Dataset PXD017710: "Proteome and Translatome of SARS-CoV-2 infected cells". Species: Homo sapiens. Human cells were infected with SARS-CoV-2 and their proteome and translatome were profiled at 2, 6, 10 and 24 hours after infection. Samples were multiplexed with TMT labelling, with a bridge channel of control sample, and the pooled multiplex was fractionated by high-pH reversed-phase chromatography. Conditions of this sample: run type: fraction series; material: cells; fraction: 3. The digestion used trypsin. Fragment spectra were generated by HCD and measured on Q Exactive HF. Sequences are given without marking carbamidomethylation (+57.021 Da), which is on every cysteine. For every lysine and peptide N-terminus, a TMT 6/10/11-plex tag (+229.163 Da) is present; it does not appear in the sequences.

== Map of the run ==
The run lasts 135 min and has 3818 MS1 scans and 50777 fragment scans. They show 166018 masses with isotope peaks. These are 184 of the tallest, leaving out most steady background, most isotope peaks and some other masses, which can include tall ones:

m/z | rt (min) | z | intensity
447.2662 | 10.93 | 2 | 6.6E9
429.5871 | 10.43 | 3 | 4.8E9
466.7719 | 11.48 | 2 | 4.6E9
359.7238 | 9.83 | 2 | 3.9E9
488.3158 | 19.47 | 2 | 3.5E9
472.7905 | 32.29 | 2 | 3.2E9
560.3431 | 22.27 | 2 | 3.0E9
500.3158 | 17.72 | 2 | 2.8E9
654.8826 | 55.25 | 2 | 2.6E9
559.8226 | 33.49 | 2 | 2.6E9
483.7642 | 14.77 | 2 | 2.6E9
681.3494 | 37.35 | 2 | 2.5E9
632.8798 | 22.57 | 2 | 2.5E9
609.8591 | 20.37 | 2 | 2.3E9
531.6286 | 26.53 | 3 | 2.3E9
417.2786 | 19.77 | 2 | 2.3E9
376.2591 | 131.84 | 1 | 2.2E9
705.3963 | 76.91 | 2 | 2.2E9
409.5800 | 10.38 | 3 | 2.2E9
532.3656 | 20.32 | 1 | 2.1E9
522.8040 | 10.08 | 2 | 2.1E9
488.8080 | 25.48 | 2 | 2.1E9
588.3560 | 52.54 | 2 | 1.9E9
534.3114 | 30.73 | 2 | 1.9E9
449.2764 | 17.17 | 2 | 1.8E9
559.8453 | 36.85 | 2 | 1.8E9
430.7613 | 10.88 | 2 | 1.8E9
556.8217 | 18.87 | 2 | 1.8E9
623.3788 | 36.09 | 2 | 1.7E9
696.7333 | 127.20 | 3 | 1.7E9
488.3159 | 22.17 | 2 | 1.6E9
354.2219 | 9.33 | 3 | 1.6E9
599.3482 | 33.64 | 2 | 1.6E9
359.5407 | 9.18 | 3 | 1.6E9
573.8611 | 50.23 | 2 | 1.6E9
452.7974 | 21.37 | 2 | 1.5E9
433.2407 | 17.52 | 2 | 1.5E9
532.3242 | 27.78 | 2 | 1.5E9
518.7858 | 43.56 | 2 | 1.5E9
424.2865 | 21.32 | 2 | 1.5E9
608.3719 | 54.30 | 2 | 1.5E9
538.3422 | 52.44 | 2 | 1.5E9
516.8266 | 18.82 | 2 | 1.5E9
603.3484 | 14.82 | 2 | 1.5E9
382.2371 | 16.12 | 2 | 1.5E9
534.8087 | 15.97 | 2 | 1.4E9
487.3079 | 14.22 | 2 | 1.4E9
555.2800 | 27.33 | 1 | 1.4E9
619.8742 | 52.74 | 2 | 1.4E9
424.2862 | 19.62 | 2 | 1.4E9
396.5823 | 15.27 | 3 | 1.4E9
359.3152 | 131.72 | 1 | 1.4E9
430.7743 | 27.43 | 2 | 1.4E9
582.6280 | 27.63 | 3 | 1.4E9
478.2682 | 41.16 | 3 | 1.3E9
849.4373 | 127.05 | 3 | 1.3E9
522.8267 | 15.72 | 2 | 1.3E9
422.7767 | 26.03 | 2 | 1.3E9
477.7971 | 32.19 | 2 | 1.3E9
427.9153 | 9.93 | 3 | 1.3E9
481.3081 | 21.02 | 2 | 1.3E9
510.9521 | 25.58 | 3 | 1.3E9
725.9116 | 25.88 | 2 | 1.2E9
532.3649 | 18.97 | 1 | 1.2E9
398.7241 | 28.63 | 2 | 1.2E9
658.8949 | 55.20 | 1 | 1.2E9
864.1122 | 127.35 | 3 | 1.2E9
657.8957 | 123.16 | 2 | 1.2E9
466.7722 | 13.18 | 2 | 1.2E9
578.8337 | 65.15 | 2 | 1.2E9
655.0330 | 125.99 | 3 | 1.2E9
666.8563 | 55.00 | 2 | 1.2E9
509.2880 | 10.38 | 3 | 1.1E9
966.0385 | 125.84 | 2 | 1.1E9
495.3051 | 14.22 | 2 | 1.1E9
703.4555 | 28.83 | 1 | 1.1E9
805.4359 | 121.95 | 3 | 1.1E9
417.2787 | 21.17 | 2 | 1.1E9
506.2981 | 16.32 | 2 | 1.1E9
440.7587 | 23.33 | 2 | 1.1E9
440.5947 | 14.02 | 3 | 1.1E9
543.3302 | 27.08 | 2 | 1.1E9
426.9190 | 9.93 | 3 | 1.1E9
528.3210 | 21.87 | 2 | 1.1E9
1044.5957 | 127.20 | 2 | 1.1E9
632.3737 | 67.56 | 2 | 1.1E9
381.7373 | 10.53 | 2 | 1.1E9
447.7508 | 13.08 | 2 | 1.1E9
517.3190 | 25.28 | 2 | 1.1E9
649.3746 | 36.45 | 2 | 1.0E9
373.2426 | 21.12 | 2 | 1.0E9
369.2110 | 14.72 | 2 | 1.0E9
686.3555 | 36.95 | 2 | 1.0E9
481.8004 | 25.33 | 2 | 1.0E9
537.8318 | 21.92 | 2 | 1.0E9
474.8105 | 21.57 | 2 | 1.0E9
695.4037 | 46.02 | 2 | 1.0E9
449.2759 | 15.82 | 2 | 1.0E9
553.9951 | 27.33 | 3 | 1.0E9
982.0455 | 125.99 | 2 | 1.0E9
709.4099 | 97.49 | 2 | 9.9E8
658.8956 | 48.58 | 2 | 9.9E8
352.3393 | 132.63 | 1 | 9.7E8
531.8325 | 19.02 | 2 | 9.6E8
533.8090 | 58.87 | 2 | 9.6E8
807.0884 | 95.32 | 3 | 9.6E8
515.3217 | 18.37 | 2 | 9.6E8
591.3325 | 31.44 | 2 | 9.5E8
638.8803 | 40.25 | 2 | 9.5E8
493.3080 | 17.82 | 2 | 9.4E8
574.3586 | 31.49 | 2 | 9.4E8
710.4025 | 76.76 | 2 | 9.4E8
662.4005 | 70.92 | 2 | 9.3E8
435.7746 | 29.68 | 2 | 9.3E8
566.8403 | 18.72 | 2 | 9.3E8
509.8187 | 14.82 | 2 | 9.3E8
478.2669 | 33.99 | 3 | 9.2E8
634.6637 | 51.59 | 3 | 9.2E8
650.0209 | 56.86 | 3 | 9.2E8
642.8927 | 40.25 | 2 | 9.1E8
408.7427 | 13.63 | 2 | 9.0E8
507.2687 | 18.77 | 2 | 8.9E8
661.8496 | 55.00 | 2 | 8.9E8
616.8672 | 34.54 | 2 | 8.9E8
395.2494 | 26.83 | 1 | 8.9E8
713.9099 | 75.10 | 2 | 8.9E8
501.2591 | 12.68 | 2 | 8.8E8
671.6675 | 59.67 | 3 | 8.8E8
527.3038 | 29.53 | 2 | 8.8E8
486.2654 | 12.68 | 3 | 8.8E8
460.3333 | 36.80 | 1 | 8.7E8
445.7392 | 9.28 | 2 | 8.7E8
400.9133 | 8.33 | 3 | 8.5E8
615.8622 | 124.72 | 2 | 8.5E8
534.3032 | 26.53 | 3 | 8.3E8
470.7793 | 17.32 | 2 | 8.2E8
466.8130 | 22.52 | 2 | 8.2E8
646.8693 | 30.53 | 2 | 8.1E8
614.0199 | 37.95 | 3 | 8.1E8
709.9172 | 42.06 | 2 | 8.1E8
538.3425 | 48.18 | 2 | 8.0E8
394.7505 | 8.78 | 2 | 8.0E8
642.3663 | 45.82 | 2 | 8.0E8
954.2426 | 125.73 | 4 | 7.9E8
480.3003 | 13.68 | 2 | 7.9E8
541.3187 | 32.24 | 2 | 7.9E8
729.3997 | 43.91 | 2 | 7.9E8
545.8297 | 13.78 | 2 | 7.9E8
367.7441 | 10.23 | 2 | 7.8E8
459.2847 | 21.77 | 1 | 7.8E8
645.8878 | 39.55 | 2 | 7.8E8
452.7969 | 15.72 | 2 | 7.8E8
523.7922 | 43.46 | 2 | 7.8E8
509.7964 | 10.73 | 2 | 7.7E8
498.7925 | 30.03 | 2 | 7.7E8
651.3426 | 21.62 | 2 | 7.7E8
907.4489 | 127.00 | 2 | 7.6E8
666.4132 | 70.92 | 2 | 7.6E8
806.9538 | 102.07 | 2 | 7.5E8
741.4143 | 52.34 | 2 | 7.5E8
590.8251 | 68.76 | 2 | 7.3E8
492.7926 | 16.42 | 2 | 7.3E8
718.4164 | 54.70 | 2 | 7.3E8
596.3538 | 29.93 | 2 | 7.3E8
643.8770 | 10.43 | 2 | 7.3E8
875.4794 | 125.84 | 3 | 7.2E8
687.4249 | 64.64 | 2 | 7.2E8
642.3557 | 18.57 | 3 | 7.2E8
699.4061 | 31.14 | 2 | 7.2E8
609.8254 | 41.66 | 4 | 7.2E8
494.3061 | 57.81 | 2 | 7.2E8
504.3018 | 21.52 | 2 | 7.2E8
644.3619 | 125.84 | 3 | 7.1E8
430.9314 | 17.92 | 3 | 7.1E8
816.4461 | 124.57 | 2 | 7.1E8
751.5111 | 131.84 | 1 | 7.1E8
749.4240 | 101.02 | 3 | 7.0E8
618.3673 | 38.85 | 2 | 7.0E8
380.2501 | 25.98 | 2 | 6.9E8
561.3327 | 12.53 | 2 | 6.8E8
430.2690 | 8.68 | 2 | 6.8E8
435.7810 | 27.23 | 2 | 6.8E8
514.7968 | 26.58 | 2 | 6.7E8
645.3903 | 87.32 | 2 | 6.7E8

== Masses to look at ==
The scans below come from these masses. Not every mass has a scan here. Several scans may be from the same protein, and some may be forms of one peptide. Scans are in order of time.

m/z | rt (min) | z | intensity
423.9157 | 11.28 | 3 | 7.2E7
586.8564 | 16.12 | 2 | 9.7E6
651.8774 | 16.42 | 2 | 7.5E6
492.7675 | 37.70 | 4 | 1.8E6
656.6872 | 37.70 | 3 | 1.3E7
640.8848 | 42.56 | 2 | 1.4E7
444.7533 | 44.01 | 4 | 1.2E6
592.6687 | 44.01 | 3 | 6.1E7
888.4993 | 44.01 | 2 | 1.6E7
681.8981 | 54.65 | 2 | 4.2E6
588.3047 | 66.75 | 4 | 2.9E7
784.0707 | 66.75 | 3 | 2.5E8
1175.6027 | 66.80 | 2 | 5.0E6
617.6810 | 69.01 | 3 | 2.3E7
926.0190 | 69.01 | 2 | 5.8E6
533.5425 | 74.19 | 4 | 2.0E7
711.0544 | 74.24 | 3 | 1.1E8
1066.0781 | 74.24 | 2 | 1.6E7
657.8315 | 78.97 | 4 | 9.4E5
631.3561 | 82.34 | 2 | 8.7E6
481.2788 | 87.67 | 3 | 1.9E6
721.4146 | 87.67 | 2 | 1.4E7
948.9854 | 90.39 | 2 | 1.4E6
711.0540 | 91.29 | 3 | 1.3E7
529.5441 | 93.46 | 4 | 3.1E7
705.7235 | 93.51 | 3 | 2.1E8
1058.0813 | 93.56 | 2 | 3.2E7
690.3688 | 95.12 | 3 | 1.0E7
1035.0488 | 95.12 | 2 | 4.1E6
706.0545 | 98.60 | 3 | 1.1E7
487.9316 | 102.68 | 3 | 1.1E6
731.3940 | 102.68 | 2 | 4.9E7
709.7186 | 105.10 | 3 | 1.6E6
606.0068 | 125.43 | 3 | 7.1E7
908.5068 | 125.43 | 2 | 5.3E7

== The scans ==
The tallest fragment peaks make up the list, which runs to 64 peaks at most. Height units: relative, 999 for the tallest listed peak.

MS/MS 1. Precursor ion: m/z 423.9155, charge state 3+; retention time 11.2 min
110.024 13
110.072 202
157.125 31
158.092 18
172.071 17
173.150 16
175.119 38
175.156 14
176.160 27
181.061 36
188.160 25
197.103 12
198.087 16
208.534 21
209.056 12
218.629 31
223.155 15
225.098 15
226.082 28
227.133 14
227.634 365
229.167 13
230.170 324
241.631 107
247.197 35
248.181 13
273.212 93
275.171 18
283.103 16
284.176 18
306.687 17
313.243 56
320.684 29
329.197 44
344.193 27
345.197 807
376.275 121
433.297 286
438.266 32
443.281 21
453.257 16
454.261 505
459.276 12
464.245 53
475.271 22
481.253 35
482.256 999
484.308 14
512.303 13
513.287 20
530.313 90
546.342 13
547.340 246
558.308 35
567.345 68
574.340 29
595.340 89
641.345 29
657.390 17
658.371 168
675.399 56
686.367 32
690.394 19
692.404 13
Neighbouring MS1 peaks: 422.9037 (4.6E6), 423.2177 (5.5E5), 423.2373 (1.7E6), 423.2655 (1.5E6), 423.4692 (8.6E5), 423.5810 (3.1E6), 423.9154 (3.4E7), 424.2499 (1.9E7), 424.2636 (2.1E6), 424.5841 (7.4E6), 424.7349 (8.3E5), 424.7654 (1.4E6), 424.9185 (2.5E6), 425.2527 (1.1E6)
What each peak is:
- immonium H, 110.07
- internal NG, 172.07
- intact tag, 230.17
- b2++, 241.63
- b1, 345.20
- y1, 376.28
- y2, 433.30
- a2, 454.26
- b2-H2O, 464.25
- b2, 482.26
- y3-NH3, 530.31
- y3, 547.34
- a3, 567.35
- b3, 595.34
- y4-H2O, 657.39
- y4-NH3, 658.37
- y4, 675.40
Match: DHIQNGK [99%]
From: Nucleolar RNA helicase 2 (DDX21, Q9NR30)

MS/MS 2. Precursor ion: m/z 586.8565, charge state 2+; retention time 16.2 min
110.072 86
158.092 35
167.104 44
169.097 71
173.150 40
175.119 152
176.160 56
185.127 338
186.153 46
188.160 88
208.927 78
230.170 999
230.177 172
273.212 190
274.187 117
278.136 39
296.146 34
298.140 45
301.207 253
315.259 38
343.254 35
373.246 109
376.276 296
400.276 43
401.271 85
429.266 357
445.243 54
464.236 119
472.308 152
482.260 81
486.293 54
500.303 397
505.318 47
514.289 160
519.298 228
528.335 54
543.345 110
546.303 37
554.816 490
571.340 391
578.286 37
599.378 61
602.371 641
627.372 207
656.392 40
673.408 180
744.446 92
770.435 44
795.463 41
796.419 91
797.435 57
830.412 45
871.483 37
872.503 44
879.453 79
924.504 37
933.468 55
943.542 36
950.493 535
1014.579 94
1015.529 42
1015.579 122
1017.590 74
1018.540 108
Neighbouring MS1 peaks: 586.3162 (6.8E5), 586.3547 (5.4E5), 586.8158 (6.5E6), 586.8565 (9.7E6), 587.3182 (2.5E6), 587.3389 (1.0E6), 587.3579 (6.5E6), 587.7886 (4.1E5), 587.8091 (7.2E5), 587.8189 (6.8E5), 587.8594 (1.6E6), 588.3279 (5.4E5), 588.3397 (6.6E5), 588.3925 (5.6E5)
What each peak is:
- intact tag, 230.17
- a1, 273.21
- internal APE, 298.14
- b1, 301.21
- y1, 376.28
- a2, 401.27
- b2, 429.27
- a3, 472.31
- b3, 500.30
- y2, 505.32
- a4, 543.35
- b4, 571.34
- y3, 602.37
- y4, 673.41
- y5, 744.45
- b6, 797.44
- y6, 872.50
Match: AQAAPEK [99%]
From: Neurabin-2 (PPP1R9B, Q96SB3)
Likely co-fragmented peptide: IGQQNEVR (2+, m/z 586.83): y1 175.12, y2 274.19, b2 400.28, b3 528.34, b4 656.39, b5 770.44, y7 830.41

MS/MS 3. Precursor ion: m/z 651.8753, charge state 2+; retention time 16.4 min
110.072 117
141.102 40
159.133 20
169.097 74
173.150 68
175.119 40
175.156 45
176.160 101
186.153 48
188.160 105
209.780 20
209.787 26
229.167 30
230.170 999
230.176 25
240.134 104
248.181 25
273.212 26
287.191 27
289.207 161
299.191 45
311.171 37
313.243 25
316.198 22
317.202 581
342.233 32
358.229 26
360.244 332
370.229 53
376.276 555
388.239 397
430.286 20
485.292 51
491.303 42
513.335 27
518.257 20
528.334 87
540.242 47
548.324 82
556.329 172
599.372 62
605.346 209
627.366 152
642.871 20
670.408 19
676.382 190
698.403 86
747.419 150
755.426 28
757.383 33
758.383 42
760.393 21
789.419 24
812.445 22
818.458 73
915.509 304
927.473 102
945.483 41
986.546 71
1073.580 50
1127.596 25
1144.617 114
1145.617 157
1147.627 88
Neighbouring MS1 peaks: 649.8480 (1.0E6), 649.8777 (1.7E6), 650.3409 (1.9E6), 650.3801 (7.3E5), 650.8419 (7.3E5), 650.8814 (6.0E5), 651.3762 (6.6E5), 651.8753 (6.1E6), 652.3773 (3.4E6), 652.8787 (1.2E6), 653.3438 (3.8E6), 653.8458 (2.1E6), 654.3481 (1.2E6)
What each peak is:
- internal AP-CO, 141.10
- internal AP, 169.10
- intact tag, 230.17
- internal APA, 240.13
- a1, 289.21
- internal APAA, 311.17
- b1, 317.20
- a2, 360.24
- b2-H2O, 370.23
- y1, 376.28
- b2, 388.24
- b3, 485.29
- y2, 491.30
- a4, 528.33
- y3, 548.32
- b4, 556.33
- a5, 599.37
- y4, 605.35
- b5, 627.37
- prec-H2O++, 642.87
- a6, 670.41
- y5, 676.38
- b6, 698.40
- y6, 747.42
- b7, 755.43
- b8, 812.45
- y7, 818.46
- y8, 915.51
- b9, 927.47
- y9, 986.55
Match: SAPAAAGGDK [99%]
From: Neurabin-2 (PPP1R9B, Q96SB3)

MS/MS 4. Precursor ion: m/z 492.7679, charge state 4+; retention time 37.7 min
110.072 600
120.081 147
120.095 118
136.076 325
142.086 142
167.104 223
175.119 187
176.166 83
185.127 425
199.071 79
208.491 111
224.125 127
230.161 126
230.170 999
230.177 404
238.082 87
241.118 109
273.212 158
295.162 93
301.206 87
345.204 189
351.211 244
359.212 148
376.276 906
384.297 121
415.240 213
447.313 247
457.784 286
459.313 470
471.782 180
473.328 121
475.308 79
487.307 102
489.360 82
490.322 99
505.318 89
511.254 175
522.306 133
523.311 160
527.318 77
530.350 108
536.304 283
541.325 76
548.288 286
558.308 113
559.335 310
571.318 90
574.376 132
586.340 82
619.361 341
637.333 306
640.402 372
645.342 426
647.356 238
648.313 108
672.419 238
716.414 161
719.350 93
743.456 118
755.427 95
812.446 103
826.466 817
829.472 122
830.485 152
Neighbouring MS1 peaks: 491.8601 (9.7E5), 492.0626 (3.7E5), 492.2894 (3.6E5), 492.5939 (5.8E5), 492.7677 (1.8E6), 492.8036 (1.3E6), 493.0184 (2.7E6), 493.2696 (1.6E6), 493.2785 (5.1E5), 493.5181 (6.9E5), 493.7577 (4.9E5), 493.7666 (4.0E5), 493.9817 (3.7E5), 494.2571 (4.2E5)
What each peak is:
- intact tag, 230.17
- b4++, 351.21
- y1, 376.28
- b6++, 415.24
- y2-CH4SO, 459.31
- b7++, 471.78
- y2, 523.31
- y3-CH4SO, 530.35
- b8++, 536.30
- b10++, 637.33
- b5-NH3, 755.43
- b6-NH3, 812.45
- b6, 829.47
Match: LRSDAGLESDTAM[Oxidation]K [99%]
From: Nucleolar RNA helicase 2 (DDX21, Q9NR30)

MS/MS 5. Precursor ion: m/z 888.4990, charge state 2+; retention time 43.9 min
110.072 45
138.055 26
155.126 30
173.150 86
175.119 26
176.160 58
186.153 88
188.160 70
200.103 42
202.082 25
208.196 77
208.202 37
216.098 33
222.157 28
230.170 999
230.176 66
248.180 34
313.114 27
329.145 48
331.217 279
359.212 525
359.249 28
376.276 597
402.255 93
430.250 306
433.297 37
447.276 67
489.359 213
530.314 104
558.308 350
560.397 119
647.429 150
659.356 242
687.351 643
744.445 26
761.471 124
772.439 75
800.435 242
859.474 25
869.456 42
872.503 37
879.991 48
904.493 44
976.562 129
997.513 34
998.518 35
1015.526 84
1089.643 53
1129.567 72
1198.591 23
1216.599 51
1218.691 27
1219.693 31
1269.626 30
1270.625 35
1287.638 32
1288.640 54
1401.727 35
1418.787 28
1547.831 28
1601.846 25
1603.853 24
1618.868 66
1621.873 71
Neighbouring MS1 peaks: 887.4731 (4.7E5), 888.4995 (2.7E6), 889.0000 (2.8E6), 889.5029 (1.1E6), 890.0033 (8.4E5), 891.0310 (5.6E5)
What each peak is:
- internal AQ, 200.10
- internal NS, 202.08
- internal SQ, 216.10
- intact tag, 230.17
- internal AQE, 329.15
- a1, 331.22
- b1, 359.21
- y1-NH3, 359.25
- y1, 376.28
- a2, 402.26
- b2, 430.25
- y2, 489.36
- a3, 530.31
- b3, 558.31
- y3, 560.40
- y4, 647.43
- a4, 659.36
- b4, 687.35
- y5-NH3, 744.45
- y5, 761.47
- a5, 772.44
- b5, 800.44
- b6-H2O, 869.46
- y6-NH3, 872.50
- prec-NH3++, 879.99
- y7, 976.56
- b7-H2O, 997.51
- b7-H2O 13C, 998.52
- b7, 1015.53
- y8, 1089.64
- b8, 1129.57
- b9-H2O, 1198.59
- b9, 1216.60
- y9, 1218.69
- y9 13C, 1219.69
- b10-H2O, 1269.63
- b10-H2O 13C, 1270.63
- b10, 1287.64
Match: EAQELSQNSAIK [99%]
From: Nucleolar RNA helicase 2 (DDX21, Q9NR30)

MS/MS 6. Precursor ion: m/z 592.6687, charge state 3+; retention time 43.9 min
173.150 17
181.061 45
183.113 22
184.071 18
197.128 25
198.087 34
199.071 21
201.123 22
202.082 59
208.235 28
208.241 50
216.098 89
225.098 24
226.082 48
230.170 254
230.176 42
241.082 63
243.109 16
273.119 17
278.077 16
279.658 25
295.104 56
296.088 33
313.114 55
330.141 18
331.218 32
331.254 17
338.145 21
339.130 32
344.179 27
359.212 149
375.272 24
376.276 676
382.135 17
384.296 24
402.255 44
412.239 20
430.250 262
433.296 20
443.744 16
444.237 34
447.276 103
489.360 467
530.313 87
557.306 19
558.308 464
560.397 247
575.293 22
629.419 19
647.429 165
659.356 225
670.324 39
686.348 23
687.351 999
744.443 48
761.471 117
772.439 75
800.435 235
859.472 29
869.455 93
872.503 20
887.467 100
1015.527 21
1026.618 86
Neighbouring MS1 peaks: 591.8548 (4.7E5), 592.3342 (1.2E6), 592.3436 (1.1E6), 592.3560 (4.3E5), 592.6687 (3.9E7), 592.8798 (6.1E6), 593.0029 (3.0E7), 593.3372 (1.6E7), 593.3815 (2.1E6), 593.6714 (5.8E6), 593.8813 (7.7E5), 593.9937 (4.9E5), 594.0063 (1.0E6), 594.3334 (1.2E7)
The same neutral mass as scan 5, in a different charge state and at about the same time. Shared peaks include that scan's b4, b5, b7, y1, y2, y3, y4 and y5.
What each peak is:
- internal LS-H2O, 183.11
- internal NS-H2O, 184.07
- internal SQ-H2O, 198.09
- internal LS, 201.12
- internal NS, 202.08
- internal SQ, 216.10
- intact tag, 230.17
- internal QN, 243.11
- internal NSA, 273.12
- internal SQN, 330.14
- a1, 331.22
- b1, 359.21
- y1, 376.28
- a2, 402.26
- b2-H2O, 412.24
- b2, 430.25
- y2, 489.36
- a3, 530.31
- b3, 558.31
- y3, 560.40
- y4-H2O, 629.42
- y4, 647.43
- a4, 659.36
- b4-NH3, 670.32
- b4, 687.35
- y5-NH3, 744.44
- y5, 761.47
- a5, 772.44
- b5, 800.44
- a6, 859.47
- b6-H2O, 869.46
- y6-NH3, 872.50
- b6, 887.47
- b7, 1015.53
Match: EAQELSQNSAIK [99%]
From: Nucleolar RNA helicase 2 (DDX21, Q9NR30)

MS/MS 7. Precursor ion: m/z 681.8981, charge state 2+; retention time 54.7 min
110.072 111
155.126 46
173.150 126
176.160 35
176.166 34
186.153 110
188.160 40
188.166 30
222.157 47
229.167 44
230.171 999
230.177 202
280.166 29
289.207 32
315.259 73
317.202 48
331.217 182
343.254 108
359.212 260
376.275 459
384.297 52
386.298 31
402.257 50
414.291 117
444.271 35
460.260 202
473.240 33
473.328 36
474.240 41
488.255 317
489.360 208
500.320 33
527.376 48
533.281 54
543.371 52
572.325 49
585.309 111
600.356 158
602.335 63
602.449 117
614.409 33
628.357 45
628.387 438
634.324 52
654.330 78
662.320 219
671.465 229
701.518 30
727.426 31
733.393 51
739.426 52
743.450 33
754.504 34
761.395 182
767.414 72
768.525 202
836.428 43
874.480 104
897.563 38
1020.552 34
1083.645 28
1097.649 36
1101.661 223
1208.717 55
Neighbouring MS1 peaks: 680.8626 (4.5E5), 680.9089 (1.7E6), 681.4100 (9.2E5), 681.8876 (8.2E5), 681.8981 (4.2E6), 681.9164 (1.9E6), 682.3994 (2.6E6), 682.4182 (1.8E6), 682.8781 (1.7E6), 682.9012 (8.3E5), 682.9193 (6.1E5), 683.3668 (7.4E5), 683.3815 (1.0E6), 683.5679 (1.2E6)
What each peak is:
- intact tag, 230.17
- a1, 315.26
- b1, 343.25
- y1, 376.28
- a2, 386.30
- b2, 414.29
- b3, 527.38
- y3-H2O, 602.34
- b4, 614.41
- b5, 743.45
- y5, 836.43
Match: LALSEEDK [90%]
From: Fatty acyl-CoA reductase 1 (FAR1, Q8WVX9)

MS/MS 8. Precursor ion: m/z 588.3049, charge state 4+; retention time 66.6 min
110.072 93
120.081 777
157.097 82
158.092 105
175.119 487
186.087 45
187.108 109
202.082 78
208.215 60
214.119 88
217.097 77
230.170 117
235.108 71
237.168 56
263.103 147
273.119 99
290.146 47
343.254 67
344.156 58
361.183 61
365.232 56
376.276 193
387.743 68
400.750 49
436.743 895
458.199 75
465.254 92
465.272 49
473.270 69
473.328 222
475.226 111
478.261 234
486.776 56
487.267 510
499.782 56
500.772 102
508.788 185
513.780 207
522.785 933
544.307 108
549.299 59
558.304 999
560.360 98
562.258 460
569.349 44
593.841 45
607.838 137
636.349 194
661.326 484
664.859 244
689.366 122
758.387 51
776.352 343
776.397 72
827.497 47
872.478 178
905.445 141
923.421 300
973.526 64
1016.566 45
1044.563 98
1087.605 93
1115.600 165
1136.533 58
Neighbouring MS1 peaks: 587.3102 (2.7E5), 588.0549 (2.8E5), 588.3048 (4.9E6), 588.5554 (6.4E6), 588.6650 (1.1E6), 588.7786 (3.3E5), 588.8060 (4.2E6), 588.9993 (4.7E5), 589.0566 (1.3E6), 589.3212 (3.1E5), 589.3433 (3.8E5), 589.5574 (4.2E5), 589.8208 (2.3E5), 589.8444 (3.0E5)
What each peak is:
- immonium F, 120.08
- internal GV, 157.10
- y1-NH3, 158.09
- y1, 175.12
- internal NA, 186.09
- internal VS, 187.11
- internal SN, 202.08
- internal GGV, 214.12
- intact tag, 230.17
- internal FD-CO, 235.11
- internal FD, 263.10
- y2-NH3, 273.12
- y2, 290.15
- y3-NH3, 344.16
- y3, 361.18
- b7++, 436.74
- y4-NH3, 458.20
- y4, 475.23
- b8-H2O++, 478.26
- b8++, 487.27
- b9-H2O++, 513.78
- b9++, 522.79
- b10-H2O++, 549.30
- b10++, 558.30
- y5, 562.26
- b11++, 607.84
- b12++, 636.35
- y6, 661.33
- b13++, 664.86
- y7, 776.35
- b7, 872.48
- y8, 923.42
- b8, 973.53
- a9, 1016.57
- b9, 1044.56
- a10, 1087.61
- b10, 1115.60
- y11, 1136.53
Match: RGTGGVDTAAVGGVFDVSNADR [99%]
From: Creatine kinase B-type (CKB, P12277)

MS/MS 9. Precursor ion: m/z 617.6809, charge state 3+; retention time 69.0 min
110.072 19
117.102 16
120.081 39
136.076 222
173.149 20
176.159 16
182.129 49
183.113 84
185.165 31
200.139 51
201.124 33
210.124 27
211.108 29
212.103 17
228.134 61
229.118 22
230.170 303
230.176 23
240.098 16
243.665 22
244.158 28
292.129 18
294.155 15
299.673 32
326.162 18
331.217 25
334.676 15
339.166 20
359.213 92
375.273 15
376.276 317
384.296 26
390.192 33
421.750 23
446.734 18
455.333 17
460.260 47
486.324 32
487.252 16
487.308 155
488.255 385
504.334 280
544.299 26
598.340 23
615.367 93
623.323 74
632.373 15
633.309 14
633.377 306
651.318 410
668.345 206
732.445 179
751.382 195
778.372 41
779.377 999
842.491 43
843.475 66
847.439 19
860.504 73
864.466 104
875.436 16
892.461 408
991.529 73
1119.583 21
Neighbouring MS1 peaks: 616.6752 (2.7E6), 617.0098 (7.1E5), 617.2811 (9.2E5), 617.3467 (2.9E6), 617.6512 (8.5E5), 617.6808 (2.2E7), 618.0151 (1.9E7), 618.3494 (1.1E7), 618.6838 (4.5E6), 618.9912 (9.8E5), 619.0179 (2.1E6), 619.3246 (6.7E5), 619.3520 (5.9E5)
What each peak is:
- immonium Y, 136.08
- internal VQ-CO, 200.14
- internal VE-CO, 201.12
- internal VE-H2O, 211.11
- internal VQ, 228.13
- internal VE, 229.12
- intact tag, 230.17
- y2-NH3++, 244.16
- internal YQ, 292.13
- a1, 331.22
- b1, 359.21
- y1, 376.28
- y5-H2O++, 421.75
- a2, 460.26
- y2-H2O, 486.32
- y2-NH3, 487.31
- b2, 488.26
- y2, 504.33
- y3-H2O, 615.37
- a3, 623.32
- b3-H2O, 633.31
- y3, 633.38
- b3, 651.32
- y4, 732.45
- a4, 751.38
- b4, 779.38
- y5-H2O, 842.49
- y5-NH3, 843.48
- y5, 860.50
- a5, 864.47
- b5-NH3, 875.44
- b5, 892.46
- b6, 991.53
- b7, 1119.58
Match: EEYQLVQVEQK [99%]
From: Nucleolar RNA helicase 2 (DDX21, Q9NR30)

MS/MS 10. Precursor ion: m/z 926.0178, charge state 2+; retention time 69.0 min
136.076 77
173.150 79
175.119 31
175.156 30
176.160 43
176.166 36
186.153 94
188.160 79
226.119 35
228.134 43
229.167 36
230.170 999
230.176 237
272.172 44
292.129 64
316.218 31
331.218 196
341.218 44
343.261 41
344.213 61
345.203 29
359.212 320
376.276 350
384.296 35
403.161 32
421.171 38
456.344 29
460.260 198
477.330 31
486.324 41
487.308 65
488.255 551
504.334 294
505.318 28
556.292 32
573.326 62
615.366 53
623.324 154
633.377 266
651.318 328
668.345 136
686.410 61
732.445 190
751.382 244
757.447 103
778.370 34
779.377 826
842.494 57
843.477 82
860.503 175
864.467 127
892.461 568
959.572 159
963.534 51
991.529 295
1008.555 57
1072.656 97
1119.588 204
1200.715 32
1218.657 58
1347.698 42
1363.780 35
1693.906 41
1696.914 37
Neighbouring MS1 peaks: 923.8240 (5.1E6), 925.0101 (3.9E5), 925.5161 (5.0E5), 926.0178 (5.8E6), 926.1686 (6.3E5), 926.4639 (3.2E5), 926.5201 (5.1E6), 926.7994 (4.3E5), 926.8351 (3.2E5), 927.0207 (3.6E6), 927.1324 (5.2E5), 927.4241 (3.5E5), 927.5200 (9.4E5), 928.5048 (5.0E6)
The same neutral mass as scan 9, in a different charge state and at about the same time. Recurring here: scan 9's b5, b6, b7, y1, y2, y3, y4 and y5.
What each peak is:
- immonium Y, 136.08
- internal VQ, 228.13
- intact tag, 230.17
- internal YQ, 292.13
- a1, 331.22
- internal QLV, 341.22
- b1, 359.21
- y1, 376.28
- internal EYQ-H2O, 403.16
- internal EYQ, 421.17
- a2, 460.26
- y2-H2O, 486.32
- y2-NH3, 487.31
- b2, 488.26
- y2, 504.33
- y3-H2O, 615.37
- a3, 623.32
- y3, 633.38
- b3, 651.32
- y4, 732.45
- a4, 751.38
- b4, 779.38
- y5-H2O, 842.49
- y5-NH3, 843.48
- y5, 860.50
- a5, 864.47
- b5, 892.46
- y6, 959.57
- a6, 963.53
- b6, 991.53
- y7, 1072.66
- b7, 1119.59
- y8, 1200.72
- b8, 1218.66
- b9, 1347.70
- y9, 1363.78
Match: EEYQLVQVEQK [99%]
From: Nucleolar RNA helicase 2 (DDX21, Q9NR30)

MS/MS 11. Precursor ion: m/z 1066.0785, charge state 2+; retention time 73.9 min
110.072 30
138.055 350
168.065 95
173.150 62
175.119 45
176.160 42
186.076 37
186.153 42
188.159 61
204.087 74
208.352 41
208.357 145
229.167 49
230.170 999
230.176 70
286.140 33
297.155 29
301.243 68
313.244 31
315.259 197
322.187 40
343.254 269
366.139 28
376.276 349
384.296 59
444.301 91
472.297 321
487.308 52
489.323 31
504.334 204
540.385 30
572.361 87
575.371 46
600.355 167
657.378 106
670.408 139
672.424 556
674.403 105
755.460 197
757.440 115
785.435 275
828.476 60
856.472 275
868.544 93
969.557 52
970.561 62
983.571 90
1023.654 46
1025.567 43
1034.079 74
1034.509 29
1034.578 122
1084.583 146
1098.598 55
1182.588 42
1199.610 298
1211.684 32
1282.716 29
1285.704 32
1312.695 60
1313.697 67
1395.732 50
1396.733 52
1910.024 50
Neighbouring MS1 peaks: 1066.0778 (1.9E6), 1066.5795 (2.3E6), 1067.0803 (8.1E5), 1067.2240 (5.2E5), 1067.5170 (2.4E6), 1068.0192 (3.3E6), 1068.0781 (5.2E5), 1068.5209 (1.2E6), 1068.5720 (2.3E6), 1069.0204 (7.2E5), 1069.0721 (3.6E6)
What each peak is:
- intact tag, 230.17
- internal PAQ, 297.16
- a1, 315.26
- b1, 343.25
- y1, 376.28
- a2, 444.30
- b2, 472.30
- y2-NH3, 487.31
- y2, 504.33
- a3, 572.36
- y3, 575.37
- b3, 600.36
- b4, 657.38
- y4, 672.42
- y5-CH4SO, 755.46
- a5, 757.44
- b5, 785.44
- a6, 828.48
- b6, 856.47
- y6-CH4SO, 868.54
- b7, 969.56
- b7 13C, 970.56
- y7-CH4SO, 983.57
- prec-CH4SO++, 1034.08
- prec-CH4SO++ 13C, 1034.58
- b8, 1084.58
- y8-CH4SO, 1098.60
- b9-NH3, 1182.59
- b9, 1199.61
- y9-CH4SO, 1211.68
- y10-CH4SO, 1282.72
- b10, 1312.70
- b10 13C, 1313.70
- b11-CH4SO, 1395.73
- b11-CH4SO 13C, 1396.73
Match: LEQGQAIDDLM[Oxidation]PAQK [99%]
From: Creatine kinase B-type (CKB, P12277)

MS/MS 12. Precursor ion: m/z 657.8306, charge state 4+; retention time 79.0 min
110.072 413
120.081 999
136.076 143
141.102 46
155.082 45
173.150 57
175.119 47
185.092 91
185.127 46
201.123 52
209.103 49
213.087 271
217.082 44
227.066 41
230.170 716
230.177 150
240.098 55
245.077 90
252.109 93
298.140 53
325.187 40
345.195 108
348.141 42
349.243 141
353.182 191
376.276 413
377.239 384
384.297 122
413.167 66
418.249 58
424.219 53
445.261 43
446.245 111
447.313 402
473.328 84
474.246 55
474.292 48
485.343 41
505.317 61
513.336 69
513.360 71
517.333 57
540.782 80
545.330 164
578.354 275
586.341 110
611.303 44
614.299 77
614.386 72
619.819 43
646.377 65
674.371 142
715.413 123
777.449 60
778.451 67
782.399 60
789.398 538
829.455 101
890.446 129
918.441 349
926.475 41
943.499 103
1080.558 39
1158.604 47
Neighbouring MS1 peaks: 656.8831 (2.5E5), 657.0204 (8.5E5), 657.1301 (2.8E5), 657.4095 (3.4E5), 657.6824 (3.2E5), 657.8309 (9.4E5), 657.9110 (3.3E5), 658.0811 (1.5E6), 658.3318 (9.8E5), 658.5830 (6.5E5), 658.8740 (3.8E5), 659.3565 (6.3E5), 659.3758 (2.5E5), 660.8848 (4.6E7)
What each peak is:
- immonium H, 110.07
- immonium F, 120.08
- internal PD-CO, 185.09
- internal LS, 201.12
- internal AH, 209.10
- internal PD, 213.09
- internal ED-CO, 217.08
- internal ED-H2O, 227.07
- intact tag, 230.17
- internal ED, 245.08
- internal HN, 252.11
- internal PAE, 298.14
- a1, 349.24
- y1, 376.28
- b1, 377.24
- internal PAED, 413.17
- y2, 447.31
- b2, 474.29
- a3, 517.33
- y7++, 540.78
- b3, 545.33
- y3, 578.35
- y9-NH3++, 611.30
- y9++, 619.82
- a4, 646.38
- b4, 674.37
- y4, 715.41
- y12++, 782.40
- b5, 789.40
- y5, 829.46
- a6, 890.45
- b6, 918.44
- y6-NH3, 926.48
- y6, 943.50
- y7, 1080.56
Match: FPAEDEFPDLSAHNNHMAK [99%]
From: Creatine kinase B-type (CKB, P12277)

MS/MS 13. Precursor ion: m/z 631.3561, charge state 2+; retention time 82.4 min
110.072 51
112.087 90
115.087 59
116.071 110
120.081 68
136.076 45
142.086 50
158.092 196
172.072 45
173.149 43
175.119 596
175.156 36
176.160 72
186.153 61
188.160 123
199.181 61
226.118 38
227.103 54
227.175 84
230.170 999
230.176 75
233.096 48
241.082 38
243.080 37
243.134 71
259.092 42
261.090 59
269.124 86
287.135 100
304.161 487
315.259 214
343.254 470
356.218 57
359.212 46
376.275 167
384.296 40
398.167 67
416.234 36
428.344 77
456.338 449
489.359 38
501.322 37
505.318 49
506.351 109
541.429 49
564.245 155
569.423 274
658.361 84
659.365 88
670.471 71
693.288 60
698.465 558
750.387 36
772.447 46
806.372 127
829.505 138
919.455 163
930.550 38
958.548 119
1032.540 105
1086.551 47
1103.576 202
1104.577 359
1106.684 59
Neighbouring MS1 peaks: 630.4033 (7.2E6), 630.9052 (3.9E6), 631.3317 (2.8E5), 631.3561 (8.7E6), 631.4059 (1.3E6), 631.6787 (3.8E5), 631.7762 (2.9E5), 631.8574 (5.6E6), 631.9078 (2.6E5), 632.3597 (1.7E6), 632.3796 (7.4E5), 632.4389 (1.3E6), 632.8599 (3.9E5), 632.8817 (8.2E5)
What each peak is:
- immonium R-NH3, 112.09
- y1-NH3, 158.09
- y1, 175.12
- internal LI-CO, 199.18
- internal LI, 227.18
- intact tag, 230.17
- internal EM-CO, 233.10
- internal EQ[Deamidated]-H2O, 241.08
- internal EM-H2O, 243.08
- internal IE, 243.13
- internal EQ[Deamidated], 259.09
- internal EM, 261.09
- y2-NH3, 287.14
- y2, 304.16
- a1, 315.26
- b1, 343.25
- internal LIE, 356.22
- a2, 428.34
- b2, 456.34
- a3, 541.43
- y4, 564.25
- b3, 569.42
- a4, 670.47
- y5, 693.29
- b4, 698.47
- y6, 806.37
- b5, 829.51
- y7, 919.46
- a6, 930.55
- b6, 958.55
Match: LLIEMEQ[Deamidated]R [99%]
From: Creatine kinase B-type (CKB, P12277)

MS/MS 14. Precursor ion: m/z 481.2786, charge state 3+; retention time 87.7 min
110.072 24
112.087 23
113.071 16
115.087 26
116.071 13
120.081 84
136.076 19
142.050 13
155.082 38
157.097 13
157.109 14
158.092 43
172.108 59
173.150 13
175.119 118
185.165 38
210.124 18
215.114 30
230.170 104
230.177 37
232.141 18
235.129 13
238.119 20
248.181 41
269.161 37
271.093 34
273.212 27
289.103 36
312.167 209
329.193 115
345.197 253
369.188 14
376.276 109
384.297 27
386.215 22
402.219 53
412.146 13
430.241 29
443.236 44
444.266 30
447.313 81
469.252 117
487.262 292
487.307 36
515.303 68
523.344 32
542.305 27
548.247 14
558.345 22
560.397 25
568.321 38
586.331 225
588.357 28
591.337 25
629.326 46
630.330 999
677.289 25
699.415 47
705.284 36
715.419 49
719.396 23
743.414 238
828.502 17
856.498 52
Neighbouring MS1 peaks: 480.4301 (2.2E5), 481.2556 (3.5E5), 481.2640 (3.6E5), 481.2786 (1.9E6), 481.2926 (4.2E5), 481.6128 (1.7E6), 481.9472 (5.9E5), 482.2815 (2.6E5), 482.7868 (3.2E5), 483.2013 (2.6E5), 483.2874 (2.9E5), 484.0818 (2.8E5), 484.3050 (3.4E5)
What each peak is:
- immonium R-NH3, 112.09
- internal PG, 155.08
- internal VG, 157.10
- y1-H2O, 157.11
- y1-NH3, 158.09
- y1, 175.12
- y2-NH3, 215.11
- intact tag, 230.17
- y2, 232.14
- y5-H2O++, 235.13
- y3-NH3, 312.17
- y3, 329.19
- b1, 345.20
- b2, 402.22
- y4, 430.24
- y5-H2O, 469.25
- y5, 487.26
- a3, 487.31
- b3, 515.30
- y6-H2O, 568.32
- y6, 586.33
- b4, 630.33
- y7, 699.42
- a5, 715.42
- b5, 743.41
- a6, 828.50
- b6, 856.50
Match: N[Deamidated]GIDILVGTPGR [99%]
From: Nucleolar RNA helicase 2 (DDX21, Q9NR30) (or a close relative)

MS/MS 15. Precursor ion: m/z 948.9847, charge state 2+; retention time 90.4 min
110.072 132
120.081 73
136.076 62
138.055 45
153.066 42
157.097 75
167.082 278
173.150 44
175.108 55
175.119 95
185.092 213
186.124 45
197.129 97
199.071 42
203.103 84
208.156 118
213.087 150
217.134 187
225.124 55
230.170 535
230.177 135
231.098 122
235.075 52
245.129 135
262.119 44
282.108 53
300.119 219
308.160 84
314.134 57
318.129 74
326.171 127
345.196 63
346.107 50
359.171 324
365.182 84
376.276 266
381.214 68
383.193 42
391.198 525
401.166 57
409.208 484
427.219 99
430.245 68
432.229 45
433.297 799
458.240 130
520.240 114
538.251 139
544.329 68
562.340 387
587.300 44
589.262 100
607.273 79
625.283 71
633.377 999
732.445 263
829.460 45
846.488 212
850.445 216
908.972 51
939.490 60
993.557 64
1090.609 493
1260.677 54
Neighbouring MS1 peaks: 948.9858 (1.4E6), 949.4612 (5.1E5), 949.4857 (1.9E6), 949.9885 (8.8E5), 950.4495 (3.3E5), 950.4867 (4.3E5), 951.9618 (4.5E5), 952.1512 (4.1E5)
What each peak is: nothing assigned
Match: no reliable match

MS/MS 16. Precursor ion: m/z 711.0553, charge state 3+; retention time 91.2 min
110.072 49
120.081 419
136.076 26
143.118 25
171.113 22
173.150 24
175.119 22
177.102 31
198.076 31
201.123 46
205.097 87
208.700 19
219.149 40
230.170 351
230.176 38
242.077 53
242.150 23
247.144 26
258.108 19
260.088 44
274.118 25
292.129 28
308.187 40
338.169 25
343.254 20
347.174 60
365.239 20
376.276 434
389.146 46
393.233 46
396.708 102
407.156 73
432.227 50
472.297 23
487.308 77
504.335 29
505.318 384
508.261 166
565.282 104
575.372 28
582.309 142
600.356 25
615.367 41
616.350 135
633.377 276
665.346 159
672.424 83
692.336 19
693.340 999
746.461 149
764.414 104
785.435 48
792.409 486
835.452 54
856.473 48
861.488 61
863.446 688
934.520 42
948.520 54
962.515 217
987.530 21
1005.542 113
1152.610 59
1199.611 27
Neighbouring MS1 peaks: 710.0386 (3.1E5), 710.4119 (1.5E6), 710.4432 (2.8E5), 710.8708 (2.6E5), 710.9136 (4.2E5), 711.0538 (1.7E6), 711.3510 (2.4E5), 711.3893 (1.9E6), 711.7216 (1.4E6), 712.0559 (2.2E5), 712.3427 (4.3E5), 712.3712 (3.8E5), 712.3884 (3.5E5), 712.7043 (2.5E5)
Same neutral mass as scan 11, in a different charge state, but 17 min later. Recurring here: scan 11's b3, b5, b6, b9, y1, y2, y3 and y4.
What each peak is:
- intact tag, 230.17
- b1, 343.25
- y1, 376.28
- b2, 472.30
- y2-NH3, 487.31
- y2, 504.34
- y3, 575.37
- b3, 600.36
- y10-NH3++, 665.35
- y4, 672.42
- b5, 785.44
- b6, 856.47
- b9, 1199.61
Match: LEQGQAIDDLM[Oxidation]PAQK [90%]
From: Creatine kinase B-type (CKB, P12277)

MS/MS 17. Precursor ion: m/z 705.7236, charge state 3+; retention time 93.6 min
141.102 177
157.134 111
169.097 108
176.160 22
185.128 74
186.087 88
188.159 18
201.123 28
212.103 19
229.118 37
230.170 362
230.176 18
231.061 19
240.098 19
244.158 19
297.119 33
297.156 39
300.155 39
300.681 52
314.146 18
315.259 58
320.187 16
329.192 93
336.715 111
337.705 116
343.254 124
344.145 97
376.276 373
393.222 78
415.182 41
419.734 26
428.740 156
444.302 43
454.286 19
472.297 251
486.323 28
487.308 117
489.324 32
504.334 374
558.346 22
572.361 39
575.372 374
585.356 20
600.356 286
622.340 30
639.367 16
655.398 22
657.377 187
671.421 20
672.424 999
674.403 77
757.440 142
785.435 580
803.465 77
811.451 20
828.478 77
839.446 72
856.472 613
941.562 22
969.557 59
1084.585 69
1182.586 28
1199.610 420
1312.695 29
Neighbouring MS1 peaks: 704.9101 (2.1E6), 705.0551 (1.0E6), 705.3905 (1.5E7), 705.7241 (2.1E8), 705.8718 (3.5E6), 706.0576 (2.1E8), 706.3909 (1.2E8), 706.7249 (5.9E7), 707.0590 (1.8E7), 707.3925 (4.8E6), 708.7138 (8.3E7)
Relative to scan 11, the neutral mass is about 15.99 Da lighter. The peaks in common include scan 11's b7, b8, b9, b10, y1, y2, y3 and y4.
What each peak is:
- internal PA-CO, 141.10
- internal AI-CO, 157.13
- internal PA, 169.10
- internal AI, 185.13
- internal QG, 186.09
- internal ID-CO, 201.12
- internal ID, 229.12
- intact tag, 230.17
- internal DD, 231.06
- y2-NH3++, 244.16
- internal PAQ, 297.16
- internal AID, 300.16
- internal QGQ, 314.15
- a1, 315.26
- y4++, 336.72
- b1, 343.25
- internal IDD, 344.15
- y1, 376.28
- internal AIDD, 415.18
- a2, 444.30
- b2-H2O, 454.29
- b2, 472.30
- y2-H2O, 486.32
- y2-NH3, 487.31
- y2, 504.33
- y3-NH3, 558.35
- a3, 572.36
- y3, 575.37
- b3, 600.36
- b4-H2O, 639.37
- y4-NH3, 655.40
- b4, 657.38
- y4, 672.42
- a5, 757.44
- b5, 785.44
- y5, 803.47
- a6, 828.48
- b6-NH3, 839.45
- b6, 856.47
- a7, 941.56
- b7, 969.56
- b8, 1084.59
- b9-NH3, 1182.59
- b9, 1199.61
- b10, 1312.70
Match: LEQGQAIDDLMPAQK [99%]
From: Creatine kinase B-type (CKB, P12277)

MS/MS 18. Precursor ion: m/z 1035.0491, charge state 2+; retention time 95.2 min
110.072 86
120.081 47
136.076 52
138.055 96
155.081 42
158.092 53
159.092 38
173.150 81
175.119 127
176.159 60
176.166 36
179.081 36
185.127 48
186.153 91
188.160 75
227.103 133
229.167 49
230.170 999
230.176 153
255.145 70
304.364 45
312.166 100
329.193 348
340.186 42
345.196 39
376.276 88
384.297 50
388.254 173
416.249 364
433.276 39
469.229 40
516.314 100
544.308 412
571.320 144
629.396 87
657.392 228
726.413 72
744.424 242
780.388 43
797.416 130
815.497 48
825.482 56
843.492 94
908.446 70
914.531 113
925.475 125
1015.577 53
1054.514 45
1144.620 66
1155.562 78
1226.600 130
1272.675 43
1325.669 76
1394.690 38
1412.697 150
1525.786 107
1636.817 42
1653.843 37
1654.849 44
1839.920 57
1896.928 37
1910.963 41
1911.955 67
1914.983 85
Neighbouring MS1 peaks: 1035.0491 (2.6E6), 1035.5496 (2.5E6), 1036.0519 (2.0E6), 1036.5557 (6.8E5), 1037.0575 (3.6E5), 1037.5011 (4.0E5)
What each peak is:
- internal GP, 155.08
- y1-NH3, 158.09
- immonium W, 159.09
- y1, 175.12
- internal PE, 227.10
- intact tag, 230.17
- y2-NH3, 255.15
- y3-NH3, 312.17
- y3, 329.19
- internal PEL, 340.19
- a1, 388.25
- b1, 416.25
- internal PELE, 469.23
- a2, 516.31
- b2, 544.31
- y5, 571.32
- a3, 629.40
- b3, 657.39
- b4-H2O, 726.41
- b4, 744.42
- y7-NH3, 780.39
- y7, 797.42
- a5, 815.50
- b5-H2O, 825.48
- b5, 843.49
- y8-NH3, 908.45
- b6, 914.53
- y8, 925.48
- b7, 1015.58
- y9, 1054.51
- b8, 1144.62
- y10, 1155.56
- y11, 1226.60
- b9, 1272.68
- y12, 1325.67
- y13-H2O, 1394.69
- y13, 1412.70
- y14, 1525.79
- y15-NH3, 1636.82
- y15, 1653.84
- y15 13C, 1654.85
Match: WQLSVATEQPELEGPR [99%]
From: Nucleolar RNA helicase 2 (DDX21, Q9NR30)

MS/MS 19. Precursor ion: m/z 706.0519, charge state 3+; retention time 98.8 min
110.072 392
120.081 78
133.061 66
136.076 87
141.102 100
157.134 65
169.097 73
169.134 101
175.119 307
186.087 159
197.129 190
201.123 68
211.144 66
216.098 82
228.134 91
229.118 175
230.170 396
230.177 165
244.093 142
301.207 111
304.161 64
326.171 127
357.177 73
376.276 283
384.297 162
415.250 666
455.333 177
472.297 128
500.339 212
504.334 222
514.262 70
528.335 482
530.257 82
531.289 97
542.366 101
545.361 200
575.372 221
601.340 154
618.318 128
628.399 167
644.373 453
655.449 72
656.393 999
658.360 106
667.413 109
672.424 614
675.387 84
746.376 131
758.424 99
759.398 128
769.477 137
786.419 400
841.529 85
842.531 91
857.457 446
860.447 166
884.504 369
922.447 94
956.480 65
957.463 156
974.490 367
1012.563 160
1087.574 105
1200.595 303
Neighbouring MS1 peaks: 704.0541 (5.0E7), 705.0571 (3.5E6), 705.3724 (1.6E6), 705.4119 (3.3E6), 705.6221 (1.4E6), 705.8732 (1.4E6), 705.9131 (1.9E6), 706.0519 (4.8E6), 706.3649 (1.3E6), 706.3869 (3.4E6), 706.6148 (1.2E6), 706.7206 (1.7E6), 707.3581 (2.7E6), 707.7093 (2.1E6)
Against scan 17, the neutral mass is about 0.98 Da heavier. Shared peaks include scan 17's b2, y1, y2, y3 and y4. Moved by the same mass: scan 17's b3 to 601.34, b4 to 658.36, b5 to 786.42, b6 to 857.46, b9 to 1200.60.
What each peak is:
- intact tag, 230.17
- y1, 376.28
- b2, 472.30
- y2, 504.33
- y3, 575.37
- b3, 601.34
- b4, 658.36
- y4, 672.42
- a5, 758.42
- b5, 786.42
- b6, 857.46
- b9, 1200.60
Match: LEQ[Deamidated]GQAIDDLMPAQK [99%]
From: Creatine kinase B-type (CKB, P12277)

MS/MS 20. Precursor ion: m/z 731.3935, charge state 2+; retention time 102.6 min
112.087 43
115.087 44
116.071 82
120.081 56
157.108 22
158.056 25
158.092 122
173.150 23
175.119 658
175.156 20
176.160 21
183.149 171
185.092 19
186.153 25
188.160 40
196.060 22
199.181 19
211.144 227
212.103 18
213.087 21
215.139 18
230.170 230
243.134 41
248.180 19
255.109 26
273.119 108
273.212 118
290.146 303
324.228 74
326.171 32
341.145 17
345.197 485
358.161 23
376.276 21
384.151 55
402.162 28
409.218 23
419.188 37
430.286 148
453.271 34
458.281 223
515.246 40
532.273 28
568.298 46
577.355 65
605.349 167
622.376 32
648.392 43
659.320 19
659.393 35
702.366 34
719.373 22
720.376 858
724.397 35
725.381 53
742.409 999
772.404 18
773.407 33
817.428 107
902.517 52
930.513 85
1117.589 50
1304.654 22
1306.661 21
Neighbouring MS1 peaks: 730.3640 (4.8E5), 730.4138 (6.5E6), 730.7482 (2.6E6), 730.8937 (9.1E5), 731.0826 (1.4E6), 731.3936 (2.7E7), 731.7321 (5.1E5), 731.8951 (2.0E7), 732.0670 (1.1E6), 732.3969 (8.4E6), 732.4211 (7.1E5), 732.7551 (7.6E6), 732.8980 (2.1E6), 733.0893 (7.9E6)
What each peak is:
- immonium R-NH3, 112.09
- immonium F, 120.08
- y1-H2O, 157.11
- y1-NH3, 158.09
- y1, 175.12
- internal PI-CO, 183.15
- internal DP-CO, 185.09
- internal PI, 211.14
- internal DP, 213.09
- internal IE-CO, 215.14
- intact tag, 230.17
- internal IE, 243.13
- y2-NH3, 273.12
- y2, 290.15
- internal PII, 324.23
- internal DPI, 326.17
- b1, 345.20
- internal IED, 358.16
- y3-NH3, 402.16
- y3, 419.19
- a2, 430.29
- internal PIIE, 453.27
- b2, 458.28
- y4-NH3, 515.25
- y4, 532.27
- internal PIIED, 568.30
- a3, 577.36
- b3, 605.35
- b4-H2O, 702.37
- b4, 720.38
- y6-H2O, 724.40
- y6-NH3, 725.38
- y6, 742.41
- b5, 817.43
- a6, 902.52
- b6, 930.51
- y9, 1117.59
Match: DLFDPIIEDR [99%]
From: Creatine kinase B-type (CKB, P12277)

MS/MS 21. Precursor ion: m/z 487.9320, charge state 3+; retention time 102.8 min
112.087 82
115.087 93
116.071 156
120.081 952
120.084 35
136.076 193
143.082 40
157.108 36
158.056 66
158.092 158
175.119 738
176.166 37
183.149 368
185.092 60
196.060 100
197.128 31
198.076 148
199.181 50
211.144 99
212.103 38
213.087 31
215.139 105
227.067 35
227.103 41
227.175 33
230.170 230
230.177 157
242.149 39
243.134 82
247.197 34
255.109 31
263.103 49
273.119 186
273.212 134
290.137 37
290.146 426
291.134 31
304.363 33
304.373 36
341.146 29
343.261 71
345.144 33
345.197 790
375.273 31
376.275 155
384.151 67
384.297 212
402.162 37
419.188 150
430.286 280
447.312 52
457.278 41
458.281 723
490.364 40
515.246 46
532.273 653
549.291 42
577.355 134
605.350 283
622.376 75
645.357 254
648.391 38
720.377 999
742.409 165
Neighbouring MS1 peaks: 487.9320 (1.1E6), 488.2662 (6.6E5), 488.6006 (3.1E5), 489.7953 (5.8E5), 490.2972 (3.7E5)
Same neutral mass as scan 20, in a different charge state and at about the same time. Recurring here: that scan's b2, b3, b4, y1, y2, y3, y4 and y6.
What each peak is:
- immonium R-NH3, 112.09
- immonium F, 120.08
- y1-H2O, 157.11
- y1-NH3, 158.09
- y1, 175.12
- internal PI-CO, 183.15
- internal DP-CO, 185.09
- internal II-CO, 199.18
- internal PI, 211.14
- internal DP, 213.09
- internal IE-CO, 215.14
- internal II, 227.18
- intact tag, 230.17
- internal IE, 243.13
- internal FD, 263.10
- y2-NH3, 273.12
- y2, 290.15
- b1, 345.20
- y3-NH3, 402.16
- y3, 419.19
- a2, 430.29
- b2, 458.28
- y4-NH3, 515.25
- y4, 532.27
- a3, 577.36
- b3, 605.35
- y5, 645.36
- b4, 720.38
- y6, 742.41
Match: DLFDPIIEDR [99%]
From: Creatine kinase B-type (CKB, P12277)

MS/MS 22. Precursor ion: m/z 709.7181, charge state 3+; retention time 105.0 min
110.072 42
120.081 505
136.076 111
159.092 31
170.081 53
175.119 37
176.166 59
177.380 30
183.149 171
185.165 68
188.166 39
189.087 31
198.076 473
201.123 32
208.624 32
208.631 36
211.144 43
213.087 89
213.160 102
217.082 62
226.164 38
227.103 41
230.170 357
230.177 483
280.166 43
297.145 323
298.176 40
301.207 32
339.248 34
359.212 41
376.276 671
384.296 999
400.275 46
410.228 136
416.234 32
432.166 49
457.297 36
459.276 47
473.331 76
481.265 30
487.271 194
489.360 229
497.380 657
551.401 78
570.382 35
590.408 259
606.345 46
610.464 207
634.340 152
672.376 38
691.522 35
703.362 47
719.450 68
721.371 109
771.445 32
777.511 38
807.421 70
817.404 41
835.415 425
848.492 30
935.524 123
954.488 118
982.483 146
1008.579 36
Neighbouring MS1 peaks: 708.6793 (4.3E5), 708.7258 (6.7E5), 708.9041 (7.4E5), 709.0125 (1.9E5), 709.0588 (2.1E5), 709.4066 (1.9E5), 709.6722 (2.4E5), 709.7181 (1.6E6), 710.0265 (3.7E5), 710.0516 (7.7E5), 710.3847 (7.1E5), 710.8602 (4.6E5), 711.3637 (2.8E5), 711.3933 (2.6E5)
What each peak is:
- immonium F, 120.08
- intact tag, 230.17
- internal PIS-H2O, 280.17
- internal PIS, 298.18
- b1, 359.21
- y1, 376.28
- b2, 416.23
- a3, 459.28
- b3, 487.27
- y2, 489.36
- y3, 590.41
- a4, 606.35
- b4, 634.34
- b5-H2O, 703.36
- y4, 719.45
- b5, 721.37
- a6, 807.42
- b6-H2O, 817.40
- b6, 835.42
- y5, 848.49
- y6, 935.52
- a7, 954.49
- b7, 982.48
Match: EGAFSNFPISEETIK [99%]
From: Nucleolar RNA helicase 2 (DDX21, Q9NR30) (or a close relative)

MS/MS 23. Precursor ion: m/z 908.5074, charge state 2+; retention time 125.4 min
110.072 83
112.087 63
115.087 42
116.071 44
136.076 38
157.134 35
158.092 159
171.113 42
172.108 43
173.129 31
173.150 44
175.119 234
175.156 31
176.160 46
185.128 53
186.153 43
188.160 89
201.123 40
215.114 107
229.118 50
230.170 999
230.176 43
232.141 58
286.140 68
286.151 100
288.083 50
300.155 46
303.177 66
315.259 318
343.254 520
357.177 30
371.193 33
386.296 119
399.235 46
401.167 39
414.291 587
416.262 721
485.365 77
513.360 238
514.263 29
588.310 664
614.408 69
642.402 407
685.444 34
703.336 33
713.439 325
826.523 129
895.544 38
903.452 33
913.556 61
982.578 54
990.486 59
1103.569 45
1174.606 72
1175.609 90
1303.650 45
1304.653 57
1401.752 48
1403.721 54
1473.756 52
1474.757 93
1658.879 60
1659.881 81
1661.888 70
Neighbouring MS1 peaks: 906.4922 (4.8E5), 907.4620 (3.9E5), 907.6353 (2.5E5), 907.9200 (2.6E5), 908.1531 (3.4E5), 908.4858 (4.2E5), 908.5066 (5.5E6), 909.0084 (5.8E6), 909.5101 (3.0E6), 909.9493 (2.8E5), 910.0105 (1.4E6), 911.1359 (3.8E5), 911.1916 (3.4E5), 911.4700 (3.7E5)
What each peak is:
- immonium R-NH3, 112.09
- internal AL-CO, 157.13
- y1-NH3, 158.09
- internal AV, 171.11
- internal LS-CO, 173.13
- y1, 175.12
- internal AL, 185.13
- internal LS, 201.12
- y2-NH3, 215.11
- internal VE, 229.12
- intact tag, 230.17
- y2, 232.14
- internal LDG, 286.14
- y3-NH3, 286.15
- internal DGD, 288.08
- internal AVE, 300.16
- y3, 303.18
- a1, 315.26
- b1, 343.25
- internal GDLA, 357.18
- internal AVEA, 371.19
- a2, 386.30
- y4-NH3, 399.24
- internal LDGD, 401.17
- b2, 414.29
- y4, 416.26
- a3, 485.37
- b3, 513.36
- y5-NH3, 514.26
- y6, 588.31
- a4, 614.41
- b4, 642.40
- a5, 685.44
- y7, 703.34
- b5, 713.44
- b6, 826.52
- b7-H2O, 895.54
- y9, 903.45
- b7, 913.56
- b8-H2O, 982.58
- y10, 990.49
- y11, 1103.57
- y12, 1174.61
- y12 13C, 1175.61
- y13, 1303.65
- y13 13C, 1304.65
- y15, 1473.76
Match: LAVEALSSLDGDLAGR [99%]
From: Creatine kinase B-type (CKB, P12277)

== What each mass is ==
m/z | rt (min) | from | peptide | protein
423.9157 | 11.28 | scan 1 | DHIQNGK | DDX21
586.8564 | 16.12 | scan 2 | AQAAPEK | PPP1R9B
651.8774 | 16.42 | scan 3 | SAPAAAGGDK | PPP1R9B
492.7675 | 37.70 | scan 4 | LRSDAGLESDTAM[Oxidation]K | DDX21
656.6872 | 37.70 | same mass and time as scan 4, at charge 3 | LRSDAGLESDTAM[Oxidation]K | DDX21
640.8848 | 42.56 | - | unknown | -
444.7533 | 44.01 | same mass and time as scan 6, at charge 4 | EAQELSQNSAIK | DDX21
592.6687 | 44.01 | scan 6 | EAQELSQNSAIK | DDX21
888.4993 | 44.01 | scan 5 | EAQELSQNSAIK | DDX21
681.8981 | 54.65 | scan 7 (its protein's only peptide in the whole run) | LALSEEDK | FAR1 (rests on one peptide)
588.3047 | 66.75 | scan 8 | RGTGGVDTAAVGGVFDVSNADR | CKB
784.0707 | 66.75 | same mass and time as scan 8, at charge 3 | RGTGGVDTAAVGGVFDVSNADR | CKB
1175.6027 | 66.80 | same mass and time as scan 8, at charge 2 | RGTGGVDTAAVGGVFDVSNADR | CKB
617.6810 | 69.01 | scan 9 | EEYQLVQVEQK | DDX21
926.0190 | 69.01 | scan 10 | EEYQLVQVEQK | DDX21
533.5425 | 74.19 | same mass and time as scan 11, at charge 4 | LEQGQAIDDLM[Oxidation]PAQK | CKB
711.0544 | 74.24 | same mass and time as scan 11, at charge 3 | LEQGQAIDDLM[Oxidation]PAQK | CKB
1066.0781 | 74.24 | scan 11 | LEQGQAIDDLM[Oxidation]PAQK | CKB
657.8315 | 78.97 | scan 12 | FPAEDEFPDLSAHNNHMAK | CKB
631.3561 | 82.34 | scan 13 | LLIEMEQ[Deamidated]R | CKB
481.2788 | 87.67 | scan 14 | N[Deamidated]GIDILVGTPGR | DDX21 (or a close relative)
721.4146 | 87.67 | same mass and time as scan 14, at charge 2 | N[Deamidated]GIDILVGTPGR | DDX21 (or a close relative)
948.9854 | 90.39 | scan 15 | unknown | -
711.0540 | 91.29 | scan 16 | LEQGQAIDDLM[Oxidation]PAQK | CKB
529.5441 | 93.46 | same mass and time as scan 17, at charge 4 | LEQGQAIDDLMPAQK | CKB
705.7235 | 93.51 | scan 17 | LEQGQAIDDLMPAQK | CKB
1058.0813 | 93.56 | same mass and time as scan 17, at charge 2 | LEQGQAIDDLMPAQK | CKB
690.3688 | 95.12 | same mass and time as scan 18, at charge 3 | WQLSVATEQPELEGPR | DDX21
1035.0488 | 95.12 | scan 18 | WQLSVATEQPELEGPR | DDX21
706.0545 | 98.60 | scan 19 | LEQ[Deamidated]GQAIDDLMPAQK | CKB
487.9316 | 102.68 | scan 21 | DLFDPIIEDR | CKB
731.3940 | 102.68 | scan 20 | DLFDPIIEDR | CKB
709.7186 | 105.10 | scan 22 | EGAFSNFPISEETIK | DDX21 (or a close relative)
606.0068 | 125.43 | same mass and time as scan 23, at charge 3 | LAVEALSSLDGDLAGR | CKB
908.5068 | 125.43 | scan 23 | LAVEALSSLDGDLAGR | CKB

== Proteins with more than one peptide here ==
- Scans 1, 4, 5, 6, 9, 10, 14, 18 and 22: 7 peptides of Nucleolar RNA helicase 2 (DDX21, Q9NR30). These scans cover residues 5-18, 185-199, 307-318, 321-327, 450-461, 545-555 and 703-718 of its 783 residues. 2 of the peptides could also come from a close relative.
- Scans 2 and 3: 2 peptides of Neurabin-2 (PPP1R9B, Q96SB3). These scans cover residues 154-163 and 348-354 of its 817 residues.
- Scans 8, 11, 12, 13, 16, 17, 19, 20, 21 and 23: 6 peptides of Creatine kinase B-type (CKB, P12277). These scans cover residues 14-32, 87-96, 157-172, 320-341 and 359-381 of its 381 residues.